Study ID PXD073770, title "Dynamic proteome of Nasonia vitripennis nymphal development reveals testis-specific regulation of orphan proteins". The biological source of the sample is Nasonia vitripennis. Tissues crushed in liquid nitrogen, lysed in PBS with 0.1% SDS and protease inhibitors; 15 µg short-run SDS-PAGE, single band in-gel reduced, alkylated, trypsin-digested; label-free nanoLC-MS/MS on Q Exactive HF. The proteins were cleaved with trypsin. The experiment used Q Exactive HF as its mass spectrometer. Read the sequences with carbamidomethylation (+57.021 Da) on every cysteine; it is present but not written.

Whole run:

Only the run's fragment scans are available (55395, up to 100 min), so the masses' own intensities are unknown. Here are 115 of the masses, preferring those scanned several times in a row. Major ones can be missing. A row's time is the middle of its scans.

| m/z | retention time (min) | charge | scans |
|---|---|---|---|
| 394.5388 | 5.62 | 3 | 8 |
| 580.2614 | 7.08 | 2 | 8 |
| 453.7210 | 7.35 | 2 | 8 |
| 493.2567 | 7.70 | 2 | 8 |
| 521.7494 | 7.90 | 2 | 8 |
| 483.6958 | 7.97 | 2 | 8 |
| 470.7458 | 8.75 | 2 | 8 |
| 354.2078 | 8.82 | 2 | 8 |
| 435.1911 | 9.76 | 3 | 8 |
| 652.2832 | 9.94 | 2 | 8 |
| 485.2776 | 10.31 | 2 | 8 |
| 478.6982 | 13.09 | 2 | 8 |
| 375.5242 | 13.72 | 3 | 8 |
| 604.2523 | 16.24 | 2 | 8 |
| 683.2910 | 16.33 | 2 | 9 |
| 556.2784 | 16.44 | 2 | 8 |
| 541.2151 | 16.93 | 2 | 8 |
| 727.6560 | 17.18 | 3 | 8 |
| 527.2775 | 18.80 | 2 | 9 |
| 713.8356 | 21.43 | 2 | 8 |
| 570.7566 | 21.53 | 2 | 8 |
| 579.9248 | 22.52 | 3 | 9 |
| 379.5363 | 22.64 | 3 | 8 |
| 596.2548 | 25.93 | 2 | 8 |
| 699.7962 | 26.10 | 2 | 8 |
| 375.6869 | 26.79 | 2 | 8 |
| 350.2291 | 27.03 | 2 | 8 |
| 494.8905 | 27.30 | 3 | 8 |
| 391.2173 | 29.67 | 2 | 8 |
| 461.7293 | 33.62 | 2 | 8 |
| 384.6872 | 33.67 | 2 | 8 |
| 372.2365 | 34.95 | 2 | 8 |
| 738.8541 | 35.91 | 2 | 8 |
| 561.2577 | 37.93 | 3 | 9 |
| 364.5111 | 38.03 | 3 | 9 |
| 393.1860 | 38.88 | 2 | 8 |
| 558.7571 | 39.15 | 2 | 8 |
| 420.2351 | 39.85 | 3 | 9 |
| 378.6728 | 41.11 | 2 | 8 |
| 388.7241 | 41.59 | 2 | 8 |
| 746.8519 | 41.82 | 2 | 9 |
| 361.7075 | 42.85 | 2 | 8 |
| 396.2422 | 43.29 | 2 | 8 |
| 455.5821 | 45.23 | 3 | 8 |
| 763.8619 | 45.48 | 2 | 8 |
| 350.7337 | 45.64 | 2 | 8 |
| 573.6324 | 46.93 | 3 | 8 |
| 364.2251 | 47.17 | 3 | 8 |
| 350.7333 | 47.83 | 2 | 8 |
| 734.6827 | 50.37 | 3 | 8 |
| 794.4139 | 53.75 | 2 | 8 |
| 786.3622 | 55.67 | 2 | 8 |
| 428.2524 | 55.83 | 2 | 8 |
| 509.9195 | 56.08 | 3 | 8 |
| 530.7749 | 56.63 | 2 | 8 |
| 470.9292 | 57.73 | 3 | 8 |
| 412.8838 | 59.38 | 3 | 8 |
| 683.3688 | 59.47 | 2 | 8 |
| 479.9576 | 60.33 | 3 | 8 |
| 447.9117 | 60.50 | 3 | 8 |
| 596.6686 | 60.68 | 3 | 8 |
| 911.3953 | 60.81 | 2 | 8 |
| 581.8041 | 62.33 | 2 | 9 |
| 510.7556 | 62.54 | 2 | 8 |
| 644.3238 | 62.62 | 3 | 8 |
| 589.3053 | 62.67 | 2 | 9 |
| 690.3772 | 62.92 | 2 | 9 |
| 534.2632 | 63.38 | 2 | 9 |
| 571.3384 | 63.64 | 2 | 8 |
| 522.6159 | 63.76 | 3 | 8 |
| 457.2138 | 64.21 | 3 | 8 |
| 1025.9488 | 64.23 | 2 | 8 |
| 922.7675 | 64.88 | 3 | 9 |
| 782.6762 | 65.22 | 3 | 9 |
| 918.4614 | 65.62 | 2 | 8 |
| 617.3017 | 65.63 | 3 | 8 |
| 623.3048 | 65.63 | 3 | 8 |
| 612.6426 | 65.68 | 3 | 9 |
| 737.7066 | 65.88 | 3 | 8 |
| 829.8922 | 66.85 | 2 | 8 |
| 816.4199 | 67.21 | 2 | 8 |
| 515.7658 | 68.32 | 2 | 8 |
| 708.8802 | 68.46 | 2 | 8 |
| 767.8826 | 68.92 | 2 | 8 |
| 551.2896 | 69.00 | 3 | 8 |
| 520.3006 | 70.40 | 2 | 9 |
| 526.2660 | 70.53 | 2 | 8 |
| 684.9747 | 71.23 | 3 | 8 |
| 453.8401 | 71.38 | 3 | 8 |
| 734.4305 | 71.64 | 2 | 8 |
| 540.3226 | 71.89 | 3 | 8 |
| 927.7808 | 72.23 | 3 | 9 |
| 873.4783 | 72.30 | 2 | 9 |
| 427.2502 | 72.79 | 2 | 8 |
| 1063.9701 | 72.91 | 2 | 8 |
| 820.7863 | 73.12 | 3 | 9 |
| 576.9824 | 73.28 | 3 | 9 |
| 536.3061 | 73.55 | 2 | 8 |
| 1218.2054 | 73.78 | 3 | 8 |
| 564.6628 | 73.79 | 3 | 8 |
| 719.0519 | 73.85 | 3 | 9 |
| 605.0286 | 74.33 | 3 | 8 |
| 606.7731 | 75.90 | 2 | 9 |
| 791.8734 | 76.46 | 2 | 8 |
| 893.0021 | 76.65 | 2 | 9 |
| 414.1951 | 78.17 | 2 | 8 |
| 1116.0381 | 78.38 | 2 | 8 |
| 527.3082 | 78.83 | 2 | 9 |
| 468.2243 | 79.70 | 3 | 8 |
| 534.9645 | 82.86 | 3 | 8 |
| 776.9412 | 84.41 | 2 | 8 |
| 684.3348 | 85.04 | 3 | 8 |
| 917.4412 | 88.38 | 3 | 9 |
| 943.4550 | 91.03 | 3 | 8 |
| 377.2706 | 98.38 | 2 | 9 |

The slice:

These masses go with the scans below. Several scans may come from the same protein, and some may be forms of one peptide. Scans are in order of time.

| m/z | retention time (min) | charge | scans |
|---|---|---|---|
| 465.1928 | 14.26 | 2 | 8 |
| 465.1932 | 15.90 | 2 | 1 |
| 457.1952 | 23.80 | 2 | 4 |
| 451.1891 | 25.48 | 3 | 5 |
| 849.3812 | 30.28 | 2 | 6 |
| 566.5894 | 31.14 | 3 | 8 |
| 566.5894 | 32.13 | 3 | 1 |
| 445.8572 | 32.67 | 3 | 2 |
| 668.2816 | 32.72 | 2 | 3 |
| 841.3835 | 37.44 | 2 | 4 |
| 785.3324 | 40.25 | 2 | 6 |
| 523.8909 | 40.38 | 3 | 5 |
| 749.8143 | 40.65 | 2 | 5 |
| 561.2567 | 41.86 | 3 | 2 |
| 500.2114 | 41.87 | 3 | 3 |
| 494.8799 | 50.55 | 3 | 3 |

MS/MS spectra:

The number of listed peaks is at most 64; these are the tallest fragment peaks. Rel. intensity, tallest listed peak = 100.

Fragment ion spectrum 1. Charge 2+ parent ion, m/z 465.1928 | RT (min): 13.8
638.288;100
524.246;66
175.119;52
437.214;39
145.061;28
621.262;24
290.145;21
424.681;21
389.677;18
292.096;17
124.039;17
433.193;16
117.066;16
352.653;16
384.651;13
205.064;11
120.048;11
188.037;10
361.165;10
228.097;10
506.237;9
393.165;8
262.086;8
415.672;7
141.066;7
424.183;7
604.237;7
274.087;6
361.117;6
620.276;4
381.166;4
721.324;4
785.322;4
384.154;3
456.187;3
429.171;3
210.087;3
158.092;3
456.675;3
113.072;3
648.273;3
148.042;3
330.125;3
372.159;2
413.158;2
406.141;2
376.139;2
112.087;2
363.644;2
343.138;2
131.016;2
Ion assignments:
m/z 638.29: y5
m/z 524.25: y4
m/z 175.12: y1
m/z 437.21: y3
m/z 145.06: b2
m/z 621.26: y5-NH3
m/z 290.15: y2
m/z 292.10: b3
m/z 433.19: precursor-CH4SO²⁺
m/z 117.07: a2
m/z 384.65: y6-NH3²⁺
m/z 205.06: int(GM(ox))
m/z 361.17: y6-CH4SO²⁺
m/z 228.10: b3-CH4SO
m/z 506.24: y4-H2O
m/z 393.17: y6²⁺
m/z 262.09: int(M(ox)N)
m/z 274.09: b3-H2O
m/z 620.28: y5-H2O
m/z 721.32: y6-CH4SO
m/z 785.32: y6
m/z 456.19: precursor-H2O²⁺
m/z 429.17: b5-CH4SO
m/z 158.09: y1-NH3
m/z 456.68: precursor-NH3²⁺
m/z 413.16: y7-NH3²⁺
m/z 406.14: b4
m/z 112.09: imm. R-NH3
Possible peptides:
1. SGM(ox)NSFDR, 0.99

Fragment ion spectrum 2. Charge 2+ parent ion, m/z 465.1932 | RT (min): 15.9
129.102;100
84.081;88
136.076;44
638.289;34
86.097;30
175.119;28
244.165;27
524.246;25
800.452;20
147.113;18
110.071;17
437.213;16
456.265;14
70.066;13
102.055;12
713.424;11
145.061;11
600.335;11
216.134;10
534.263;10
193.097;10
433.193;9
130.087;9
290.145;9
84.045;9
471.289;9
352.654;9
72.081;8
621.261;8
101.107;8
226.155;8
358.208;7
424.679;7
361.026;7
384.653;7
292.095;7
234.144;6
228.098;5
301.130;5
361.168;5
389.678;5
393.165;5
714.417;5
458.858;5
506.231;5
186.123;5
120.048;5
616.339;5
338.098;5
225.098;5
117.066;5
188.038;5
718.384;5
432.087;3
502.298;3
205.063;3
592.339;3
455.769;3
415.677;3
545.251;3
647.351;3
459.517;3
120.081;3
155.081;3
Same precursor as scan 1, but 2 min later. The peaks in common include that scan's b2, b3, y1, y2, y3, y4, y5 and y6²⁺.
Ion assignments:
m/z 638.29: y5
m/z 175.12: y1
m/z 524.25: y4
m/z 437.21: y3
m/z 145.06: b2
m/z 433.19: precursor-CH4SO²⁺
m/z 290.15: y2
m/z 621.26: y5-NH3
m/z 384.65: y6-NH3²⁺
m/z 292.10: b3
m/z 228.10: b3-CH4SO
m/z 361.17: y6-CH4SO²⁺
m/z 393.17: y6²⁺
m/z 506.23: y4-H2O
m/z 117.07: a2
m/z 120.08: imm. F
Possible peptides:
1. SGM(ox)NSFDR, 0.99

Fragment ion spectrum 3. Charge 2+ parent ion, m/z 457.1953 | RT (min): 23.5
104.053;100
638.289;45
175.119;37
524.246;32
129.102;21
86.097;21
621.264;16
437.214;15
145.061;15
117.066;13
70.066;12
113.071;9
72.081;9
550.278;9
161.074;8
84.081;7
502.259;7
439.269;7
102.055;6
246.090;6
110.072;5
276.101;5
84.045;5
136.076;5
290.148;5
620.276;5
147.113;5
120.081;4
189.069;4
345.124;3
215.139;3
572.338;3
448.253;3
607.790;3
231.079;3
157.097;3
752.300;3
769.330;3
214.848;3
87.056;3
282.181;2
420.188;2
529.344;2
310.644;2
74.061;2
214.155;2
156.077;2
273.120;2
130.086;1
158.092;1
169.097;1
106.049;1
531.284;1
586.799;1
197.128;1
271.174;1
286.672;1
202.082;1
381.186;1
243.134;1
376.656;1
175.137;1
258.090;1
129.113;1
Against scan 1, this peptide measures about 16.00 Da lighter. Recurring here: scan 1's b2, y1, y2, y3, y4 and y5. Moved by the same mass: scan 1's b3 to 276.10, y6 to 769.33.
Ion assignments:
m/z 104.05: imm. M
m/z 638.29: y5
m/z 175.12: y1
m/z 524.25: y4
m/z 621.26: y5-NH3
m/z 437.21: y3
m/z 145.06: b2
m/z 117.07: a2
m/z 161.07: int(GM-CO)
m/z 246.09: int(MN)
m/z 276.10: b3
m/z 290.15: y2
m/z 620.28: y5-H2O
m/z 120.08: imm. F
m/z 189.07: int(GM)
m/z 752.30: y6-NH3
m/z 769.33: y6
m/z 87.06: imm. N
m/z 420.19: y3-NH3
m/z 310.64: y5-H2O²⁺
m/z 273.12: y2-NH3
m/z 158.09: y1-NH3
m/z 202.08: int(NS)
m/z 376.66: y6-NH3²⁺
m/z 258.09: b3-H2O
m/z 129.11: imm. R
Possible peptides:
1. SGMNSFDR, 0.99

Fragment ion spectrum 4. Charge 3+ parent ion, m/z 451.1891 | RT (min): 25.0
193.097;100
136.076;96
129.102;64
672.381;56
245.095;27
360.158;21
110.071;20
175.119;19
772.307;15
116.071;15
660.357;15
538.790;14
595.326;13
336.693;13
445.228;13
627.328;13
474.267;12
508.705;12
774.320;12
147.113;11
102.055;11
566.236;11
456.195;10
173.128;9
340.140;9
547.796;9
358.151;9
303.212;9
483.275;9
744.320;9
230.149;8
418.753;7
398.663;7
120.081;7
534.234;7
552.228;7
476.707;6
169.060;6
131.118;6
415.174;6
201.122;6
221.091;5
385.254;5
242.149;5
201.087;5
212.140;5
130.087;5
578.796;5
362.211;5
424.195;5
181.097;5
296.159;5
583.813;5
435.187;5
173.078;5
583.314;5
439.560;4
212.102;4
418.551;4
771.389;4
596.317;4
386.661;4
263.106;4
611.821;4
Ion assignments:
m/z 193.10: a2
m/z 136.08: imm. Y
m/z 245.10: y2-H2O
m/z 360.16: y3
m/z 110.07: imm. H
m/z 116.07: y1
m/z 774.32: y7
m/z 566.24: y10²⁺
m/z 456.20: y8²⁺
m/z 358.15: int(GYH)
m/z 534.23: y10-CH4SO²⁺
m/z 415.17: int(GYHG)
m/z 221.09: b2
m/z 424.20: y8-CH4SO²⁺
m/z 296.16: y3-CH4SO
m/z 263.11: y2
Possible peptides:
1. GYGYHGYGHPM(ox)P, 0.70

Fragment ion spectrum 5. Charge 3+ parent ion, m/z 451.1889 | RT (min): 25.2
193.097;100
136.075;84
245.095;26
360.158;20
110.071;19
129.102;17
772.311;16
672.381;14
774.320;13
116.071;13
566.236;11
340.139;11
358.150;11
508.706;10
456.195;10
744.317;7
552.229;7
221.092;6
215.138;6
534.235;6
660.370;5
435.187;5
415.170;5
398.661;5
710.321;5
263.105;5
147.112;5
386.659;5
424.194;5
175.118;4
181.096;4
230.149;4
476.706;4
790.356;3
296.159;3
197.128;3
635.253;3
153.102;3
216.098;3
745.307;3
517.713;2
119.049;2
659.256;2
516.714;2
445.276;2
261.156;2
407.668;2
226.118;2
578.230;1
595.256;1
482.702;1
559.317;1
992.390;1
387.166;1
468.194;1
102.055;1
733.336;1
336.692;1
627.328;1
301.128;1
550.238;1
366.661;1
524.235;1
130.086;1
Ion assignments:
m/z 193.10: a2
m/z 136.08: imm. Y
m/z 245.10: y2-H2O
m/z 360.16: y3
m/z 110.07: imm. H
m/z 774.32: y7
m/z 116.07: y1
m/z 566.24: y10²⁺
m/z 358.15: int(GYH)
m/z 456.20: y8²⁺
m/z 221.09: b2
m/z 534.24: y10-CH4SO²⁺
m/z 415.17: int(GYHG)
m/z 710.32: y7-CH4SO
m/z 263.11: y2
m/z 424.19: y8-CH4SO²⁺
m/z 296.16: y3-CH4SO
m/z 635.25: b6
m/z 578.23: b5
m/z 992.39: b9
m/z 301.13: int(YH)
m/z 550.24: a5
Possible peptides:
1. GYGYHGYGHPM(ox)P, 0.99

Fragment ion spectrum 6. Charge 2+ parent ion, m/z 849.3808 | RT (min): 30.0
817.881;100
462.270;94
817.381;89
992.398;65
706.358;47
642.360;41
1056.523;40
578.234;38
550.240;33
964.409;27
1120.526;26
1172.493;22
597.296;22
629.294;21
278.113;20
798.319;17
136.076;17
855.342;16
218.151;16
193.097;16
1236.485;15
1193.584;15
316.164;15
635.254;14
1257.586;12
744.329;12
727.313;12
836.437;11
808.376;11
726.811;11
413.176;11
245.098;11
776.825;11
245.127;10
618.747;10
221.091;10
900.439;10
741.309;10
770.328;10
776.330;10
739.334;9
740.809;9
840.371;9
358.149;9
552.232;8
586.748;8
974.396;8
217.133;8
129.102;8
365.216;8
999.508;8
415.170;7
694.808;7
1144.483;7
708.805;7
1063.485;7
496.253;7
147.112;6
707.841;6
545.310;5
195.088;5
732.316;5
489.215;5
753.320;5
Against scan 5, this peptide measures about 346.20 Da heavier. Recurring here: scan 5's b2, b5, b6 and b9. Shifted by that mass, divided by the ion's charge: that scan's y1 to 462.27 (y4 here), y3 to 706.36 (y6 here), y7 to 1120.53 (y10 here), y8²⁺ to 629.29 (y11²⁺ here), y10²⁺ to 739.33 (y13²⁺ here).
Ion assignments:
m/z 817.88: precursor-CH4SO²⁺ M+1
m/z 462.27: y4
m/z 817.38: precursor-CH4SO²⁺
m/z 992.40: b9
m/z 706.36: y6
m/z 642.36: y6-CH4SO
m/z 1056.52: y10-CH4SO
m/z 578.23: b5
m/z 550.24: a5
m/z 964.41: a9
m/z 1120.53: y10
m/z 1172.49: b11-CH4SO
m/z 597.30: y11-CH4SO²⁺
m/z 629.29: y11²⁺
m/z 278.11: b3
m/z 798.32: b7
m/z 136.08: imm. Y
m/z 855.34: b8
m/z 218.15: y2
m/z 193.10: a2
m/z 1236.49: b11
m/z 1193.58: y11-CH4SO
m/z 316.16: int(PFA)
m/z 635.25: b6
m/z 1257.59: y11
m/z 836.44: y8-CH4SO
m/z 776.83: b14²⁺ M+1
m/z 245.13: int(PF)
m/z 618.75: b11²⁺
m/z 221.09: b2
m/z 900.44: y8
m/z 741.31: b13²⁺ M+1
m/z 770.33: a7
m/z 776.33: b14²⁺
m/z 739.33: y13²⁺
m/z 740.81: b13²⁺
m/z 840.37: precursor-H2O²⁺
m/z 358.15: int(GYH)
m/z 974.40: b9-H2O
m/z 217.13: int(PF-CO)
m/z 129.10: y1-H2O
m/z 365.22: y3
m/z 999.51: y9-CH4SO
m/z 415.17: int(GYHG)
m/z 1063.49: y9
m/z 147.11: y1
m/z 545.31: y5-CH4SO
m/z 195.09: int(HG)
m/z 489.22: int(PM(ox)PF)
Possible peptides:
1. GYGYHGYGHPM(ox)PFAK, 0.99

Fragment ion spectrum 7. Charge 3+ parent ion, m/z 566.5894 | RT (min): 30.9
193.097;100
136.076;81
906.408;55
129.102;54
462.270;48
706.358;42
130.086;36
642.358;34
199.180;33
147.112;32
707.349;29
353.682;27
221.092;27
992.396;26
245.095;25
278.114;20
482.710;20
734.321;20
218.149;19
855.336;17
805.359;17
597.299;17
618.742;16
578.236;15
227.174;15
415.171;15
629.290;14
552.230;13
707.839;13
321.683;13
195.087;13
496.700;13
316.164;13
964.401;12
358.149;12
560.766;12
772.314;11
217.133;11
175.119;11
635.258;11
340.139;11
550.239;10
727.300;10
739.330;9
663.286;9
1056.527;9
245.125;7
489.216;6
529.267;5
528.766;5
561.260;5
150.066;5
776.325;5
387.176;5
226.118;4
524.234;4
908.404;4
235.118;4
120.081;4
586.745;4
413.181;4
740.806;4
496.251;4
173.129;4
The same neutral mass as scan 6, in a different charge state. Recurring here: that scan's b13²⁺, b14²⁺, y1, y2, y4, y6, y11²⁺ and y13²⁺.
Ion assignments:
m/z 193.10: a2
m/z 136.08: imm. Y
m/z 129.10: y1-H2O
m/z 462.27: y4
m/z 706.36: y6
m/z 130.09: y1-NH3
m/z 642.36: y6-CH4SO
m/z 147.11: y1
m/z 353.68: y6²⁺
m/z 221.09: b2
m/z 992.40: b9
m/z 245.10: int(PM(ox))
m/z 278.11: b3
m/z 218.15: y2
m/z 855.34: b8
m/z 618.74: b11²⁺
m/z 578.24: b5
m/z 415.17: int(GYHG)
m/z 629.29: y11²⁺
m/z 321.68: y6-CH4SO²⁺
m/z 195.09: int(HG)
m/z 496.70: b9²⁺
m/z 316.16: int(PFA)
m/z 964.40: a9
m/z 358.15: int(GYH)
m/z 560.77: y10²⁺
m/z 217.13: int(PF-CO)
m/z 635.26: b6
m/z 550.24: a5
m/z 739.33: y13²⁺
m/z 1056.53: y10-CH4SO
m/z 245.13: int(PF)
m/z 489.22: int(PM(ox)PF)
m/z 529.27: y10-CH4SO²⁺ M+1
m/z 528.77: y10-CH4SO²⁺
m/z 776.33: b14²⁺
m/z 235.12: int(HP)
m/z 120.08: imm. F
m/z 740.81: b13²⁺
Possible peptides:
1. GYGYHGYGHPM(ox)PFAK, 0.99

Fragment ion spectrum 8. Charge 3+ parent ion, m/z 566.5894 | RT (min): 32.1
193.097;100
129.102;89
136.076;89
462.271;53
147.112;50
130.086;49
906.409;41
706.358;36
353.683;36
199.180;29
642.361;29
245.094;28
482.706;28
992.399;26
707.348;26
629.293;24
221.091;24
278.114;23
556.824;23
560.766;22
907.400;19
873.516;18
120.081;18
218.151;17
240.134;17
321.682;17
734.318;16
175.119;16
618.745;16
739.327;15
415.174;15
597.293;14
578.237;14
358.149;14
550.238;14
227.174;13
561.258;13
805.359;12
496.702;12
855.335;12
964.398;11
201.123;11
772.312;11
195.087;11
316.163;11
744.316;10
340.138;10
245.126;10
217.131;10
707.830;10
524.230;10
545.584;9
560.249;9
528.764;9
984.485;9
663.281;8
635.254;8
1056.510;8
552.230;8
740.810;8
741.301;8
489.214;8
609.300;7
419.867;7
Same precursor as scan 7. Recurring here: that scan's y1, y2, y4, y6, y6²⁺, y10²⁺, y11²⁺ and y13²⁺.
Ion assignments:
m/z 193.10: a2
m/z 129.10: y1-H2O
m/z 136.08: imm. Y
m/z 462.27: y4
m/z 147.11: y1
m/z 130.09: y1-NH3
m/z 706.36: y6
m/z 353.68: y6²⁺
m/z 642.36: y6-CH4SO
m/z 245.09: int(PM(ox))
m/z 992.40: b9
m/z 629.29: y11²⁺
m/z 221.09: b2
m/z 278.11: b3
m/z 560.77: y10²⁺
m/z 120.08: imm. F
m/z 218.15: y2
m/z 321.68: y6-CH4SO²⁺
m/z 618.75: b11²⁺
m/z 739.33: y13²⁺
m/z 415.17: int(GYHG)
m/z 597.29: y11-CH4SO²⁺
m/z 578.24: b5
m/z 358.15: int(GYH)
m/z 550.24: a5
m/z 496.70: b9²⁺
m/z 855.34: b8
m/z 964.40: a9
m/z 201.12: y2-NH3
m/z 195.09: int(HG)
m/z 316.16: int(PFA)
m/z 245.13: int(PF)
m/z 217.13: int(PF-CO)
m/z 560.25: int(PM(ox)PFA)
m/z 528.76: y10-CH4SO²⁺
m/z 635.25: b6
m/z 740.81: b13²⁺
m/z 489.21: int(PM(ox)PF)
m/z 609.30: y5
Possible peptides:
1. GYGYHGYGHPM(ox)PFAK, 0.99

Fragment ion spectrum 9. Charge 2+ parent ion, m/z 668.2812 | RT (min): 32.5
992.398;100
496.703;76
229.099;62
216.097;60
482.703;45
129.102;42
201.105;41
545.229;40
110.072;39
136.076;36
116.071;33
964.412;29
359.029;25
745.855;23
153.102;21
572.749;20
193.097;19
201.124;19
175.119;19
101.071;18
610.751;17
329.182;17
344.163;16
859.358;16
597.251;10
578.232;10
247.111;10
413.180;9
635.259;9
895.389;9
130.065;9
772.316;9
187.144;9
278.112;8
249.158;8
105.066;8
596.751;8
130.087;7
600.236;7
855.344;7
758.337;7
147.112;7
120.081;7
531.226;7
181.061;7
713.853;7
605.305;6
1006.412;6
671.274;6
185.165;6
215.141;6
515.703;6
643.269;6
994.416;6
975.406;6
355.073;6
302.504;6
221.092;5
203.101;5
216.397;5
Compared with scan 5, this peptide measures about 16.00 Da lighter. The peaks in common include scan 5's b2, b5, b6, b9 and y1. Moved by the same mass: that scan's y2 to 247.11, y3 to 344.16, y7 to 758.34.
Ion assignments:
m/z 992.40: b9
m/z 496.70: b9²⁺
m/z 229.10: y2-H2O
m/z 545.23: b10²⁺
m/z 110.07: imm. H
m/z 136.08: imm. Y
m/z 116.07: y1
m/z 964.41: a9
m/z 193.10: a2
m/z 610.75: b11²⁺
m/z 344.16: y3
m/z 578.23: b5
m/z 247.11: y2
m/z 635.26: b6
m/z 895.39: y8
m/z 278.11: b3
m/z 855.34: b8
m/z 758.34: y7
m/z 221.09: b2
Possible peptides:
1. GYGYHGYGHPMP, 0.99

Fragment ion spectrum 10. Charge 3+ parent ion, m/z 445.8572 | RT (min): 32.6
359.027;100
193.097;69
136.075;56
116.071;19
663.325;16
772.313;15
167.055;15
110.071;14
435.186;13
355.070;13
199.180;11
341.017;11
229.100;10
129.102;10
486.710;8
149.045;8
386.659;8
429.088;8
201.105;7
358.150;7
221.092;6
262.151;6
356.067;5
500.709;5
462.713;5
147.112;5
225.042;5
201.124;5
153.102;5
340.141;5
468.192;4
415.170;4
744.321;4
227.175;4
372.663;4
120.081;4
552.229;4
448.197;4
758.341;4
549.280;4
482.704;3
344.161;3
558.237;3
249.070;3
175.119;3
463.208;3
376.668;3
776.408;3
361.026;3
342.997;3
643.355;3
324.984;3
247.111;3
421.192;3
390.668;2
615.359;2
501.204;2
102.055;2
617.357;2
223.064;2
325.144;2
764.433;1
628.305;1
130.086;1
The same neutral mass as scan 9, at another charge and at about the same time. Recurring here: that scan's b2, y1, y2 and y3.
Ion assignments:
m/z 193.10: a2
m/z 136.08: imm. Y
m/z 116.07: y1
m/z 110.07: imm. H
m/z 229.10: y2-H2O
m/z 358.15: int(GYH)
m/z 221.09: b2
m/z 415.17: int(GYHG)
m/z 448.20: y8²⁺
m/z 344.16: y3
m/z 558.24: y10²⁺
m/z 247.11: y2
Possible peptides:
1. GYGYHGYGHPMP, 0.75

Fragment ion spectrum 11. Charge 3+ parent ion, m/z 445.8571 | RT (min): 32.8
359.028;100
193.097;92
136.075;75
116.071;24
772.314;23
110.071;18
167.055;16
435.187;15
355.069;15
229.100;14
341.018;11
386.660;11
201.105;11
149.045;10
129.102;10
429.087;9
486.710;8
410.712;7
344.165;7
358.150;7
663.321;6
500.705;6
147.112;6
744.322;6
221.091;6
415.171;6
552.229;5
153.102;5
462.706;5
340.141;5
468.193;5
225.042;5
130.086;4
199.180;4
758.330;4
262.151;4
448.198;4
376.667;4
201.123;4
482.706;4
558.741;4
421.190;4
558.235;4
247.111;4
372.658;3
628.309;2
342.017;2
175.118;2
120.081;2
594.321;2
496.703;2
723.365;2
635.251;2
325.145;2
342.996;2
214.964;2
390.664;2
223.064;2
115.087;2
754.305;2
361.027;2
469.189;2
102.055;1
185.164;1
Same neutral mass as scan 9, at another charge and at about the same time. Recurring here: that scan's b2, b6, b9²⁺, y1, y2, y3 and y7.
Ion assignments:
m/z 193.10: a2
m/z 136.08: imm. Y
m/z 116.07: y1
m/z 110.07: imm. H
m/z 229.10: y2-H2O
m/z 344.17: y3
m/z 358.15: int(GYH)
m/z 221.09: b2
m/z 415.17: int(GYHG)
m/z 758.33: y7
m/z 448.20: y8²⁺
m/z 558.74: y10²⁺ M+1
m/z 558.24: y10²⁺
m/z 247.11: y2
m/z 496.70: b9²⁺
m/z 635.25: b6
Possible peptides:
1. GYGYHGYGHPMP, 0.85

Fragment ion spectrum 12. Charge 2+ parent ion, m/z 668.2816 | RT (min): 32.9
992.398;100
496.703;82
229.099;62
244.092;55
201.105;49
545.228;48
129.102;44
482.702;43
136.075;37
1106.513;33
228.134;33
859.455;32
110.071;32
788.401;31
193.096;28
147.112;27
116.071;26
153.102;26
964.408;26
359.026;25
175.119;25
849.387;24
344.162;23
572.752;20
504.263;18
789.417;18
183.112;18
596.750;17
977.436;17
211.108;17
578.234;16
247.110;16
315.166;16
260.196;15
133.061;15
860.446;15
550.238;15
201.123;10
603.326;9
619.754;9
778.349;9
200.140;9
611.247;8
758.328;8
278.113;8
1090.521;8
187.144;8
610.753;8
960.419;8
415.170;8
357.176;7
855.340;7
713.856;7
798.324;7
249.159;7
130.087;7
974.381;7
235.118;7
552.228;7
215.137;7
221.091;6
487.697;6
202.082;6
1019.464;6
The same precursor as scan 9 and at about the same time. The peaks in common include that scan's b9, b9²⁺, b10²⁺, b11²⁺, y1, y2, y3 and y7.
Ion assignments:
m/z 992.40: b9
m/z 496.70: b9²⁺
m/z 229.10: y2-H2O
m/z 545.23: b10²⁺
m/z 136.08: imm. Y
m/z 110.07: imm. H
m/z 193.10: a2
m/z 116.07: y1
m/z 964.41: a9
m/z 344.16: y3
m/z 578.23: b5
m/z 247.11: y2
m/z 550.24: a5
m/z 758.33: y7
m/z 278.11: b3
m/z 610.75: b11²⁺
m/z 415.17: int(GYHG)
m/z 855.34: b8
m/z 798.32: b7
m/z 974.38: b9-H2O
m/z 221.09: b2
m/z 487.70: b9-H2O²⁺
Possible peptides:
1. GYGYHGYGHPMP, 0.98

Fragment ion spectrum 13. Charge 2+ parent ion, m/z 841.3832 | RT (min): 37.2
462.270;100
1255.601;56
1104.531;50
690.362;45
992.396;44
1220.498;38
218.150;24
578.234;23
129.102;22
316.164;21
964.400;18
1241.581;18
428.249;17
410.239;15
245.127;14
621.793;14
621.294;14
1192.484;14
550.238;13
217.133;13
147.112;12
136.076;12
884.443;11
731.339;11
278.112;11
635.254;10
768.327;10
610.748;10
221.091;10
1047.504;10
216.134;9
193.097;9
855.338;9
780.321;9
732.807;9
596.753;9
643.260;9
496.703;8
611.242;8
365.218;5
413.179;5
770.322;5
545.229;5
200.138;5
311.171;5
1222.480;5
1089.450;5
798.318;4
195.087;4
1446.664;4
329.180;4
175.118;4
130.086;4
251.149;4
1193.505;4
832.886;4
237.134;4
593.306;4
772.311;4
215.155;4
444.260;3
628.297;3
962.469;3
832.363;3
Relative to scan 7, the neutral mass is about 15.99 Da lighter. Recurring here: that scan's b5, b6, b8, b9, b9²⁺, y1, y2 and y4. Shifted by that mass, divided by the ion's charge: scan 7's b11²⁺ to 610.75, b13²⁺ to 732.81, b14²⁺ to 768.33, y6 to 690.36, y11²⁺ to 621.29.
Ion assignments:
m/z 462.27: y4
m/z 1104.53: y10
m/z 690.36: y6
m/z 992.40: b9
m/z 1220.50: b11
m/z 218.15: y2
m/z 578.23: b5
m/z 129.10: y1-H2O
m/z 316.16: int(PFA)
m/z 964.40: a9
m/z 1241.58: y11
m/z 245.13: int(PF)
m/z 621.79: y11²⁺ M+1
m/z 621.29: y11²⁺
m/z 550.24: a5
m/z 217.13: int(PF-CO)
m/z 147.11: y1
m/z 136.08: imm. Y
m/z 884.44: y8
m/z 731.34: y13²⁺
m/z 278.11: b3
m/z 635.25: b6
m/z 768.33: b14²⁺
m/z 610.75: b11²⁺
m/z 221.09: b2
m/z 1047.50: y9
m/z 193.10: a2
m/z 855.34: b8
m/z 732.81: b13²⁺
m/z 496.70: b9²⁺
m/z 365.22: y3
m/z 770.32: a7
m/z 545.23: b10²⁺
m/z 200.14: y2-H2O
m/z 1089.45: b10
m/z 798.32: b7
m/z 195.09: int(HG)
m/z 130.09: y1-NH3
m/z 593.31: y5
m/z 444.26: y4-H2O
Possible peptides:
1. GYGYHGYGHPMPFAK, 0.99

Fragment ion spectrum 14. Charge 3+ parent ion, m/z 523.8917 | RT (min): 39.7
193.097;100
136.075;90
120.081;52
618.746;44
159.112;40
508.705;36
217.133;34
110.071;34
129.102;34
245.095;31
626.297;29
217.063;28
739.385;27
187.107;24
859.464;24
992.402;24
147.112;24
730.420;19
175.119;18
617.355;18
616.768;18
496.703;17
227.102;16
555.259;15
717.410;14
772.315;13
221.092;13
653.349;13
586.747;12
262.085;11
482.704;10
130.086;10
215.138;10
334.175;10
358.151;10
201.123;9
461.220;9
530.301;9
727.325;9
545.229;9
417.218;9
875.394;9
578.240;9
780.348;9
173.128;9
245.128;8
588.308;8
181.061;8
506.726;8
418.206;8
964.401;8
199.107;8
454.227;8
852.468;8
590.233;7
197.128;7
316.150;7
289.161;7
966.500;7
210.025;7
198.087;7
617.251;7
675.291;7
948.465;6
Ion assignments:
m/z 193.10: a2
m/z 136.08: imm. Y
m/z 120.08: imm. F
m/z 618.75: b11²⁺
m/z 110.07: imm. H
m/z 992.40: b9
m/z 496.70: b9²⁺
m/z 221.09: b2
m/z 334.18: y3
m/z 358.15: int(GYH)
m/z 545.23: b10²⁺
m/z 578.24: b5
m/z 964.40: a9
m/z 617.25: b6-H2O
m/z 675.29: y12²⁺
Possible peptides:
1. GYGYHGYGHPM(ox)PFA, 0.50

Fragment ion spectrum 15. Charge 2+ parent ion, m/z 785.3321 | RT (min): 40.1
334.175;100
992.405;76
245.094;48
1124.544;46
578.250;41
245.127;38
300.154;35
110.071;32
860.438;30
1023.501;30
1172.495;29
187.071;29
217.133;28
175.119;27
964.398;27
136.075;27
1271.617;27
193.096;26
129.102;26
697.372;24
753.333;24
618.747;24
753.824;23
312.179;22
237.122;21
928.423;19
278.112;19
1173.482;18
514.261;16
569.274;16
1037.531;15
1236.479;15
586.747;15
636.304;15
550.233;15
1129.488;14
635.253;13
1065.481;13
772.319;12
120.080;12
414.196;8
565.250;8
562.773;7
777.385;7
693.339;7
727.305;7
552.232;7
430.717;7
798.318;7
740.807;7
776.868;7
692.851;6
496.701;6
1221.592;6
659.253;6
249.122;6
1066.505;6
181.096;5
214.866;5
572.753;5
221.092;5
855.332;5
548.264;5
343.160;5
Against scan 7, this peptide measures about 128.10 Da lighter. The peaks in common include scan 7's b2, b3, b6, b8, b9, b9²⁺, b11²⁺ and b13²⁺. Shifted by that mass, divided by the ion's charge: that scan's y4 to 334.18 (y3 here), y11²⁺ to 565.25 (y10²⁺ here).
Ion assignments:
m/z 334.18: y3
m/z 992.41: b9
m/z 110.07: imm. H
m/z 1172.50: b11-CH4SO
m/z 964.40: a9
m/z 136.08: imm. Y
m/z 193.10: a2
m/z 753.33: precursor-CH4SO²⁺
m/z 618.75: b11²⁺
m/z 237.12: y2
m/z 928.42: y9-CH4SO
m/z 278.11: b3
m/z 514.26: y5-CH4SO
m/z 1236.48: b11
m/z 1129.49: y10
m/z 635.25: b6
m/z 1065.48: y10-CH4SO
m/z 120.08: imm. F
m/z 565.25: y10²⁺
m/z 798.32: b7
m/z 740.81: b13²⁺
m/z 496.70: b9²⁺
m/z 221.09: b2
m/z 855.33: b8
Possible peptides:
1. GYGYHGYGHPM(ox)PFA, 0.98

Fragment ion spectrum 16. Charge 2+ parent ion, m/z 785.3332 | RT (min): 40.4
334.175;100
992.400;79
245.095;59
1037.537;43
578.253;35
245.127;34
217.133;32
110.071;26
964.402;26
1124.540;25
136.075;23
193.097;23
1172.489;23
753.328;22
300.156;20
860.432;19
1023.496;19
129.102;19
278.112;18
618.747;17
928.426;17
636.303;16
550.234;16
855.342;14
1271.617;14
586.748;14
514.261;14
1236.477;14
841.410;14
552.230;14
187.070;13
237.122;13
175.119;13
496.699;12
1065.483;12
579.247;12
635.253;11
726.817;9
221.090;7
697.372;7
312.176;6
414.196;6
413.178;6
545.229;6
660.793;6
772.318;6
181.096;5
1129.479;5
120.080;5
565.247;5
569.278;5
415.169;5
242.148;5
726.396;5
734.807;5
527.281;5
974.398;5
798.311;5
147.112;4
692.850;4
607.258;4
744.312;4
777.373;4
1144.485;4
Same precursor as scan 15 and at about the same time. Recurring here: that scan's b9, b9²⁺, b11, b11²⁺, y2, y3, y10 and y10²⁺.
Ion assignments:
m/z 334.18: y3
m/z 992.40: b9
m/z 245.10: int(PM(ox))
m/z 578.25: y5
m/z 245.13: int(PF)
m/z 217.13: int(PF-CO)
m/z 110.07: imm. H
m/z 964.40: a9
m/z 136.08: imm. Y
m/z 193.10: a2
m/z 1172.49: b11-CH4SO
m/z 753.33: precursor-CH4SO²⁺
m/z 278.11: b3
m/z 618.75: b11²⁺
m/z 928.43: y9-CH4SO
m/z 855.34: b8
m/z 514.26: y5-CH4SO
m/z 1236.48: b11
m/z 237.12: y2
m/z 496.70: b9²⁺
m/z 1065.48: y10-CH4SO
m/z 635.25: b6
m/z 221.09: b2
m/z 545.23: b10²⁺
m/z 1129.48: y10
m/z 120.08: imm. F
m/z 565.25: y10²⁺
m/z 415.17: int(GYHG)
m/z 974.40: b9-H2O
m/z 798.31: b7
m/z 607.26: a6
Possible peptides:
1. GYGYHGYGHPM(ox)PFA, 0.99

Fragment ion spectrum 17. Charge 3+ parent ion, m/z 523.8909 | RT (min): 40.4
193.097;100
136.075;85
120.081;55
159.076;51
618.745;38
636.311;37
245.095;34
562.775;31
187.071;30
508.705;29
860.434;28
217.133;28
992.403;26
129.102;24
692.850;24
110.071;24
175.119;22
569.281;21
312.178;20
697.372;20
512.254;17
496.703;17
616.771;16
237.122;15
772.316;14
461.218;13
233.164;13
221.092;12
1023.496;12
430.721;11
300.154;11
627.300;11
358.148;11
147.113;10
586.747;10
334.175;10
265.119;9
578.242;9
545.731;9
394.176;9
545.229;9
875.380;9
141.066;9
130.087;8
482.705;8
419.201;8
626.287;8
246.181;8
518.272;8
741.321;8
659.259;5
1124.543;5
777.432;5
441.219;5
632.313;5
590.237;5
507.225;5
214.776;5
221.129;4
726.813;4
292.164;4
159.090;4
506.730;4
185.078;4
Same neutral mass as scan 16, at another charge and at about the same time. Recurring here: scan 16's b2, b9, b9²⁺, b10²⁺, b11²⁺, y2 and y3.
Ion assignments:
m/z 193.10: a2
m/z 136.08: imm. Y
m/z 120.08: imm. F
m/z 618.75: b11²⁺
m/z 992.40: b9
m/z 110.07: imm. H
m/z 496.70: b9²⁺
m/z 237.12: y2
m/z 221.09: b2
m/z 358.15: int(GYH)
m/z 334.18: y3
m/z 578.24: b5
m/z 545.73: b10²⁺ M+1
m/z 545.23: b10²⁺
Possible peptides:
1. GYGYHGYGHPM(ox)PFA, 0.70

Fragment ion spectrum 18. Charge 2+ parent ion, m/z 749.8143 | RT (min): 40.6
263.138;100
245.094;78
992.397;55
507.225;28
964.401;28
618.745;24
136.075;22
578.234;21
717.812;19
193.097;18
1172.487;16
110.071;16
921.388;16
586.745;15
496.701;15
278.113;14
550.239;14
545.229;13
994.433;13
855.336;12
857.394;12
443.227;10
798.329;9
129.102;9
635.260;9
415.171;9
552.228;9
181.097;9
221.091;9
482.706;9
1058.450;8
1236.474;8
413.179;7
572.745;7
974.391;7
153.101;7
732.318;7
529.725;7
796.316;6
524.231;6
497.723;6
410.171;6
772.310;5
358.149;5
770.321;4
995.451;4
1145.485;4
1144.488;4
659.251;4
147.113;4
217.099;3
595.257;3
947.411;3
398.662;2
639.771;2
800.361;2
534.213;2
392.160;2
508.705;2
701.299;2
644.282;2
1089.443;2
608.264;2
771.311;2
Relative to scan 15, the neutral mass is about 71.04 Da lighter. Recurring here: scan 15's b3, b6, b7, b8, b9, b9²⁺, b11 and b11²⁺. Shifted by that mass, divided by the ion's charge: scan 15's y3 to 263.14 (y2 here), y10 to 1058.45 (y9 here), y10²⁺ to 529.73 (y9²⁺ here).
Ion assignments:
m/z 263.14: y2
m/z 245.09: int(PM(ox))
m/z 992.40: b9
m/z 507.23: y4
m/z 964.40: a9
m/z 618.75: b11²⁺
m/z 136.08: imm. Y
m/z 578.23: b5
m/z 717.81: precursor-CH4SO²⁺
m/z 193.10: a2
m/z 1172.49: b11-CH4SO
m/z 110.07: imm. H
m/z 921.39: y8
m/z 496.70: b9²⁺
m/z 278.11: b3
m/z 550.24: a5
m/z 545.23: b10²⁺
m/z 855.34: b8
m/z 857.39: y8-CH4SO
m/z 443.23: y4-CH4SO
m/z 798.33: b7
m/z 635.26: b6
m/z 415.17: int(GYHG)
m/z 221.09: b2
m/z 1058.45: y9
m/z 1236.47: b11
m/z 974.39: b9-H2O
m/z 529.73: y9²⁺
m/z 410.17: y3
m/z 358.15: int(GYH)
m/z 770.32: a7
m/z 217.10: int(PM(ox)-CO)
m/z 639.77: y11²⁺
m/z 392.16: y3-H2O
m/z 701.30: y6
m/z 644.28: y5
m/z 1089.44: b10
Possible peptides:
1. GYGYHGYGHPM(ox)PF, 0.99

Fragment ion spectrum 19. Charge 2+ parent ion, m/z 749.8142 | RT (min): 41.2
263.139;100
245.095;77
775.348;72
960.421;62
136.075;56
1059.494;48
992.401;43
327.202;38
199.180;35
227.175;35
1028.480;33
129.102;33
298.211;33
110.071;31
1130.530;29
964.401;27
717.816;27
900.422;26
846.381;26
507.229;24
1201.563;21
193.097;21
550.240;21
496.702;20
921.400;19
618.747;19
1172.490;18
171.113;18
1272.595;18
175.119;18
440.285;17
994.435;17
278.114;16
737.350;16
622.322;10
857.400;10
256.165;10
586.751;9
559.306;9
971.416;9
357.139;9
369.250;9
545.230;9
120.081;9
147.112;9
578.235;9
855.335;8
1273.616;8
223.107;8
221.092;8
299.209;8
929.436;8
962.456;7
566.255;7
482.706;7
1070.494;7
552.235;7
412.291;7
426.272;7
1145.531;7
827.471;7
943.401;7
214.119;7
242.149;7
Same precursor as scan 18. Shared peaks include that scan's b8, b9, b9²⁺, b10²⁺, b11²⁺, y2, y4 and y8.
Ion assignments:
m/z 263.14: y2
m/z 136.08: imm. Y
m/z 992.40: b9
m/z 110.07: imm. H
m/z 964.40: a9
m/z 717.82: precursor-CH4SO²⁺
m/z 507.23: y4
m/z 193.10: a2
m/z 550.24: a5
m/z 496.70: b9²⁺
m/z 921.40: y8
m/z 618.75: b11²⁺
m/z 1172.49: b11-CH4SO
m/z 278.11: b3
m/z 545.23: b10²⁺
m/z 120.08: imm. F
m/z 578.24: b5
m/z 855.34: b8
m/z 221.09: b2
Possible peptides:
1. GYGYHGYGHPM(ox)PF, 0.99

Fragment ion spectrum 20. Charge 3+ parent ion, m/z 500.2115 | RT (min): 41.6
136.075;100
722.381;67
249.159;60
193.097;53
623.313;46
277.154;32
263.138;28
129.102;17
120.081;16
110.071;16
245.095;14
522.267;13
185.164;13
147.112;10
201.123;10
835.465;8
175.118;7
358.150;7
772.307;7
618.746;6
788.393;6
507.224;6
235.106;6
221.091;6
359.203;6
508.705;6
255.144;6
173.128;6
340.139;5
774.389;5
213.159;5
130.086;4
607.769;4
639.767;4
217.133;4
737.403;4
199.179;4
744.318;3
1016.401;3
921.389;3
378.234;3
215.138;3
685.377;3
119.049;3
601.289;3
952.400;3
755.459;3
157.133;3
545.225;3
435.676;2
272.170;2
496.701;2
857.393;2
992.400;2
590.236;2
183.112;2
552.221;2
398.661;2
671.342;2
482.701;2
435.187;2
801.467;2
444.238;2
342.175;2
Ion assignments:
m/z 136.08: imm. Y
m/z 193.10: a2
m/z 263.14: y2
m/z 120.08: imm. F
m/z 110.07: imm. H
m/z 358.15: int(GYH)
m/z 618.75: b11²⁺
m/z 507.22: y4
m/z 221.09: b2
m/z 607.77: y11-CH4SO²⁺
m/z 639.77: y11²⁺
m/z 921.39: y8
m/z 545.23: b10²⁺
m/z 496.70: b9²⁺
m/z 857.39: y8-CH4SO
m/z 992.40: b9
Possible peptides:
1. GYGYHGYGHPM(ox)PF, 0.40

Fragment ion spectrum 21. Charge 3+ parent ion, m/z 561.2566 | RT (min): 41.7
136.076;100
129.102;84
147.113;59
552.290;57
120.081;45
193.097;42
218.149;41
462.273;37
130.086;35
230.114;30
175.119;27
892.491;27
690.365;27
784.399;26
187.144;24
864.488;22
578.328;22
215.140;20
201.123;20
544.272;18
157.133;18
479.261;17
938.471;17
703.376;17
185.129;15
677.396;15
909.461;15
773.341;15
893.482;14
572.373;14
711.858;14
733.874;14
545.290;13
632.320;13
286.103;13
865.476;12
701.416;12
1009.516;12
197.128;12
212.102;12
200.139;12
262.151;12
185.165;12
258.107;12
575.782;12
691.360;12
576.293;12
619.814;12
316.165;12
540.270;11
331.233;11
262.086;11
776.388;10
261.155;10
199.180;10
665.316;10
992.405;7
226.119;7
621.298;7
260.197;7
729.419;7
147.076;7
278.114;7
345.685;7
The same neutral mass as scan 13, at another charge, but 5 min later. Recurring here: scan 13's b3, b9, y1, y2, y4, y6 and y11²⁺.
Ion assignments:
m/z 136.08: imm. Y
m/z 129.10: y1-H2O
m/z 147.11: y1
m/z 120.08: imm. F
m/z 193.10: a2
m/z 218.15: y2
m/z 462.27: y4
m/z 130.09: y1-NH3
m/z 690.37: y6
m/z 201.12: y2-NH3
m/z 200.14: y2-H2O
m/z 576.29: y5-NH3
m/z 316.17: int(PFA)
m/z 992.41: b9
m/z 621.30: y11²⁺
m/z 278.11: b3
m/z 345.69: y6²⁺
Possible peptides:
1. GYGYHGYGHPMPFAK, 0.90
Another precursor seems to contribute: LANM(ox)VVAFNK [z=2] - b2 185.13, y2 261.16, y4 479.26, y5 578.33, y6 677.40, y8 938.47, y9 1009.52

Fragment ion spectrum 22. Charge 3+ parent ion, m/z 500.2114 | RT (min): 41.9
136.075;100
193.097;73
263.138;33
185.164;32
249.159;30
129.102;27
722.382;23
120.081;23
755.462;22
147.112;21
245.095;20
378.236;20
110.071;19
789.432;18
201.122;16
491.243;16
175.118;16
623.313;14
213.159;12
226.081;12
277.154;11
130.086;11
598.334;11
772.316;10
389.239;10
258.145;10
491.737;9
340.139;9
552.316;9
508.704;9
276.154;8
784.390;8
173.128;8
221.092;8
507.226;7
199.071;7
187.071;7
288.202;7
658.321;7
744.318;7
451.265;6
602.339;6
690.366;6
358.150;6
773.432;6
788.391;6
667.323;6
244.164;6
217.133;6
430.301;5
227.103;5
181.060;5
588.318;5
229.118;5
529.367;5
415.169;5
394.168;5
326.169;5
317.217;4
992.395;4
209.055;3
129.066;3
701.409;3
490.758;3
The same neutral mass and time as scan 19, whose b2, b9, y2 and y4 are here too. So it is probably the same peptide, though this scan can't settle it alone.
Ion assignments: -
Possible peptides: unassigned

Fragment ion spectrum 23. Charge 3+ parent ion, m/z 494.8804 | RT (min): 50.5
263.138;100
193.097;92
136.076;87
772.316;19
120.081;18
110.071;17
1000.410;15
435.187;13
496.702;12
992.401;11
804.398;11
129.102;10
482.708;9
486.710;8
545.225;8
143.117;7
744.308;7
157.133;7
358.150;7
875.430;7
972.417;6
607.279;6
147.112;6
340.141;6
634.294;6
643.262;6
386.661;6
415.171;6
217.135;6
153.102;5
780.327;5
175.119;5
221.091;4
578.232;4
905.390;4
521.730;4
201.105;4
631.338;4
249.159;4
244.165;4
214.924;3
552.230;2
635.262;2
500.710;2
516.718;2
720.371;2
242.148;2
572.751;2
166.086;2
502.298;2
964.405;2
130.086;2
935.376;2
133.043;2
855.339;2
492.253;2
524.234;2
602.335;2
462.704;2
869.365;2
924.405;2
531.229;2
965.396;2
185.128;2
Against scan 19, this peptide measures about 15.99 Da lighter. The peaks in common include that scan's b2, b5, b8, b9, b9²⁺, b10²⁺ and y2. Moved by the same mass: scan 19's y8 to 905.39.
Ion assignments:
m/z 263.14: y2
m/z 193.10: a2
m/z 136.08: imm. Y
m/z 120.08: imm. F
m/z 110.07: imm. H
m/z 496.70: b9²⁺
m/z 992.40: b9
m/z 545.23: b10²⁺
m/z 358.15: int(GYH)
m/z 415.17: int(GYHG)
m/z 221.09: b2
m/z 578.23: b5
m/z 905.39: y8
m/z 521.73: y9²⁺
m/z 635.26: b6
m/z 166.09: y1
m/z 964.41: a9
m/z 855.34: b8
Possible peptides:
1. GYGYHGYGHPMPF, 0.99

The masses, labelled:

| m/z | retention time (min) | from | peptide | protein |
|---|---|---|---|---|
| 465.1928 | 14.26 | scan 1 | SGM(ox)NSFDR | a variant or close relative of Uncharacterized protein (A0A7M7IX93) |
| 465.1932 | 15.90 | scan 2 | SGM(ox)NSFDR | a variant or close relative of Uncharacterized protein (A0A7M7IX93) |
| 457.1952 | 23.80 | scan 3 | SGMNSFDR | a variant or close relative of Uncharacterized protein (A0A7M7IX93) |
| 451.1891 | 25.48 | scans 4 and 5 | GYGYHGYGHPM(ox)P | a variant or close relative of Uncharacterized protein (A0A7M7IX93) |
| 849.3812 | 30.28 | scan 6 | GYGYHGYGHPM(ox)PFAK | a variant or close relative of Uncharacterized protein (A0A7M7IX93) |
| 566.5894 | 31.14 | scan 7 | GYGYHGYGHPM(ox)PFAK | a variant or close relative of Uncharacterized protein (A0A7M7IX93) |
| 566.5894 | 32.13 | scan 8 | GYGYHGYGHPM(ox)PFAK | a variant or close relative of Uncharacterized protein (A0A7M7IX93) |
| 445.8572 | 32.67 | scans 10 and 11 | GYGYHGYGHPMP | a variant or close relative of Uncharacterized protein (A0A7M7IX93) |
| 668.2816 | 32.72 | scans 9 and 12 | GYGYHGYGHPMP | a variant or close relative of Uncharacterized protein (A0A7M7IX93) |
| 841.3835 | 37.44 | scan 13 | GYGYHGYGHPMPFAK | a variant or close relative of Uncharacterized protein (A0A7M7IX93) |
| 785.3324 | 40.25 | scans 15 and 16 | GYGYHGYGHPM(ox)PFA | a variant or close relative of Uncharacterized protein (A0A7M7IX93) |
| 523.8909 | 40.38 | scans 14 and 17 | GYGYHGYGHPM(ox)PFA (uncertain) | a variant or close relative of Uncharacterized protein (A0A7M7IX93), if the peptide is right |
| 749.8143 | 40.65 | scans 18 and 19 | GYGYHGYGHPM(ox)PF | a variant or close relative of Uncharacterized protein (A0A7M7IX93) |
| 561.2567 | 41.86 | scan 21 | GYGYHGYGHPMPFAK | a variant or close relative of Uncharacterized protein (A0A7M7IX93) |
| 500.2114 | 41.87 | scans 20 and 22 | GYGYHGYGHPM(ox)PF (only a guess) | a variant or close relative of Uncharacterized protein (A0A7M7IX93), if the peptide is right |
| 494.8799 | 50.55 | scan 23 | GYGYHGYGHPMPF | a variant or close relative of Uncharacterized protein (A0A7M7IX93) |

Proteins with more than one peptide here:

- Scans 1, 2, 3, 5, 6, 7, 8, 9, 11, 12, 13, 15, 16, 18, 19, 21 and 23: 5 peptides of Uncharacterized protein (A0A7M7IX93) or of its close relatives. Scans 4, 10, 14, 17 and 20 may belong here too.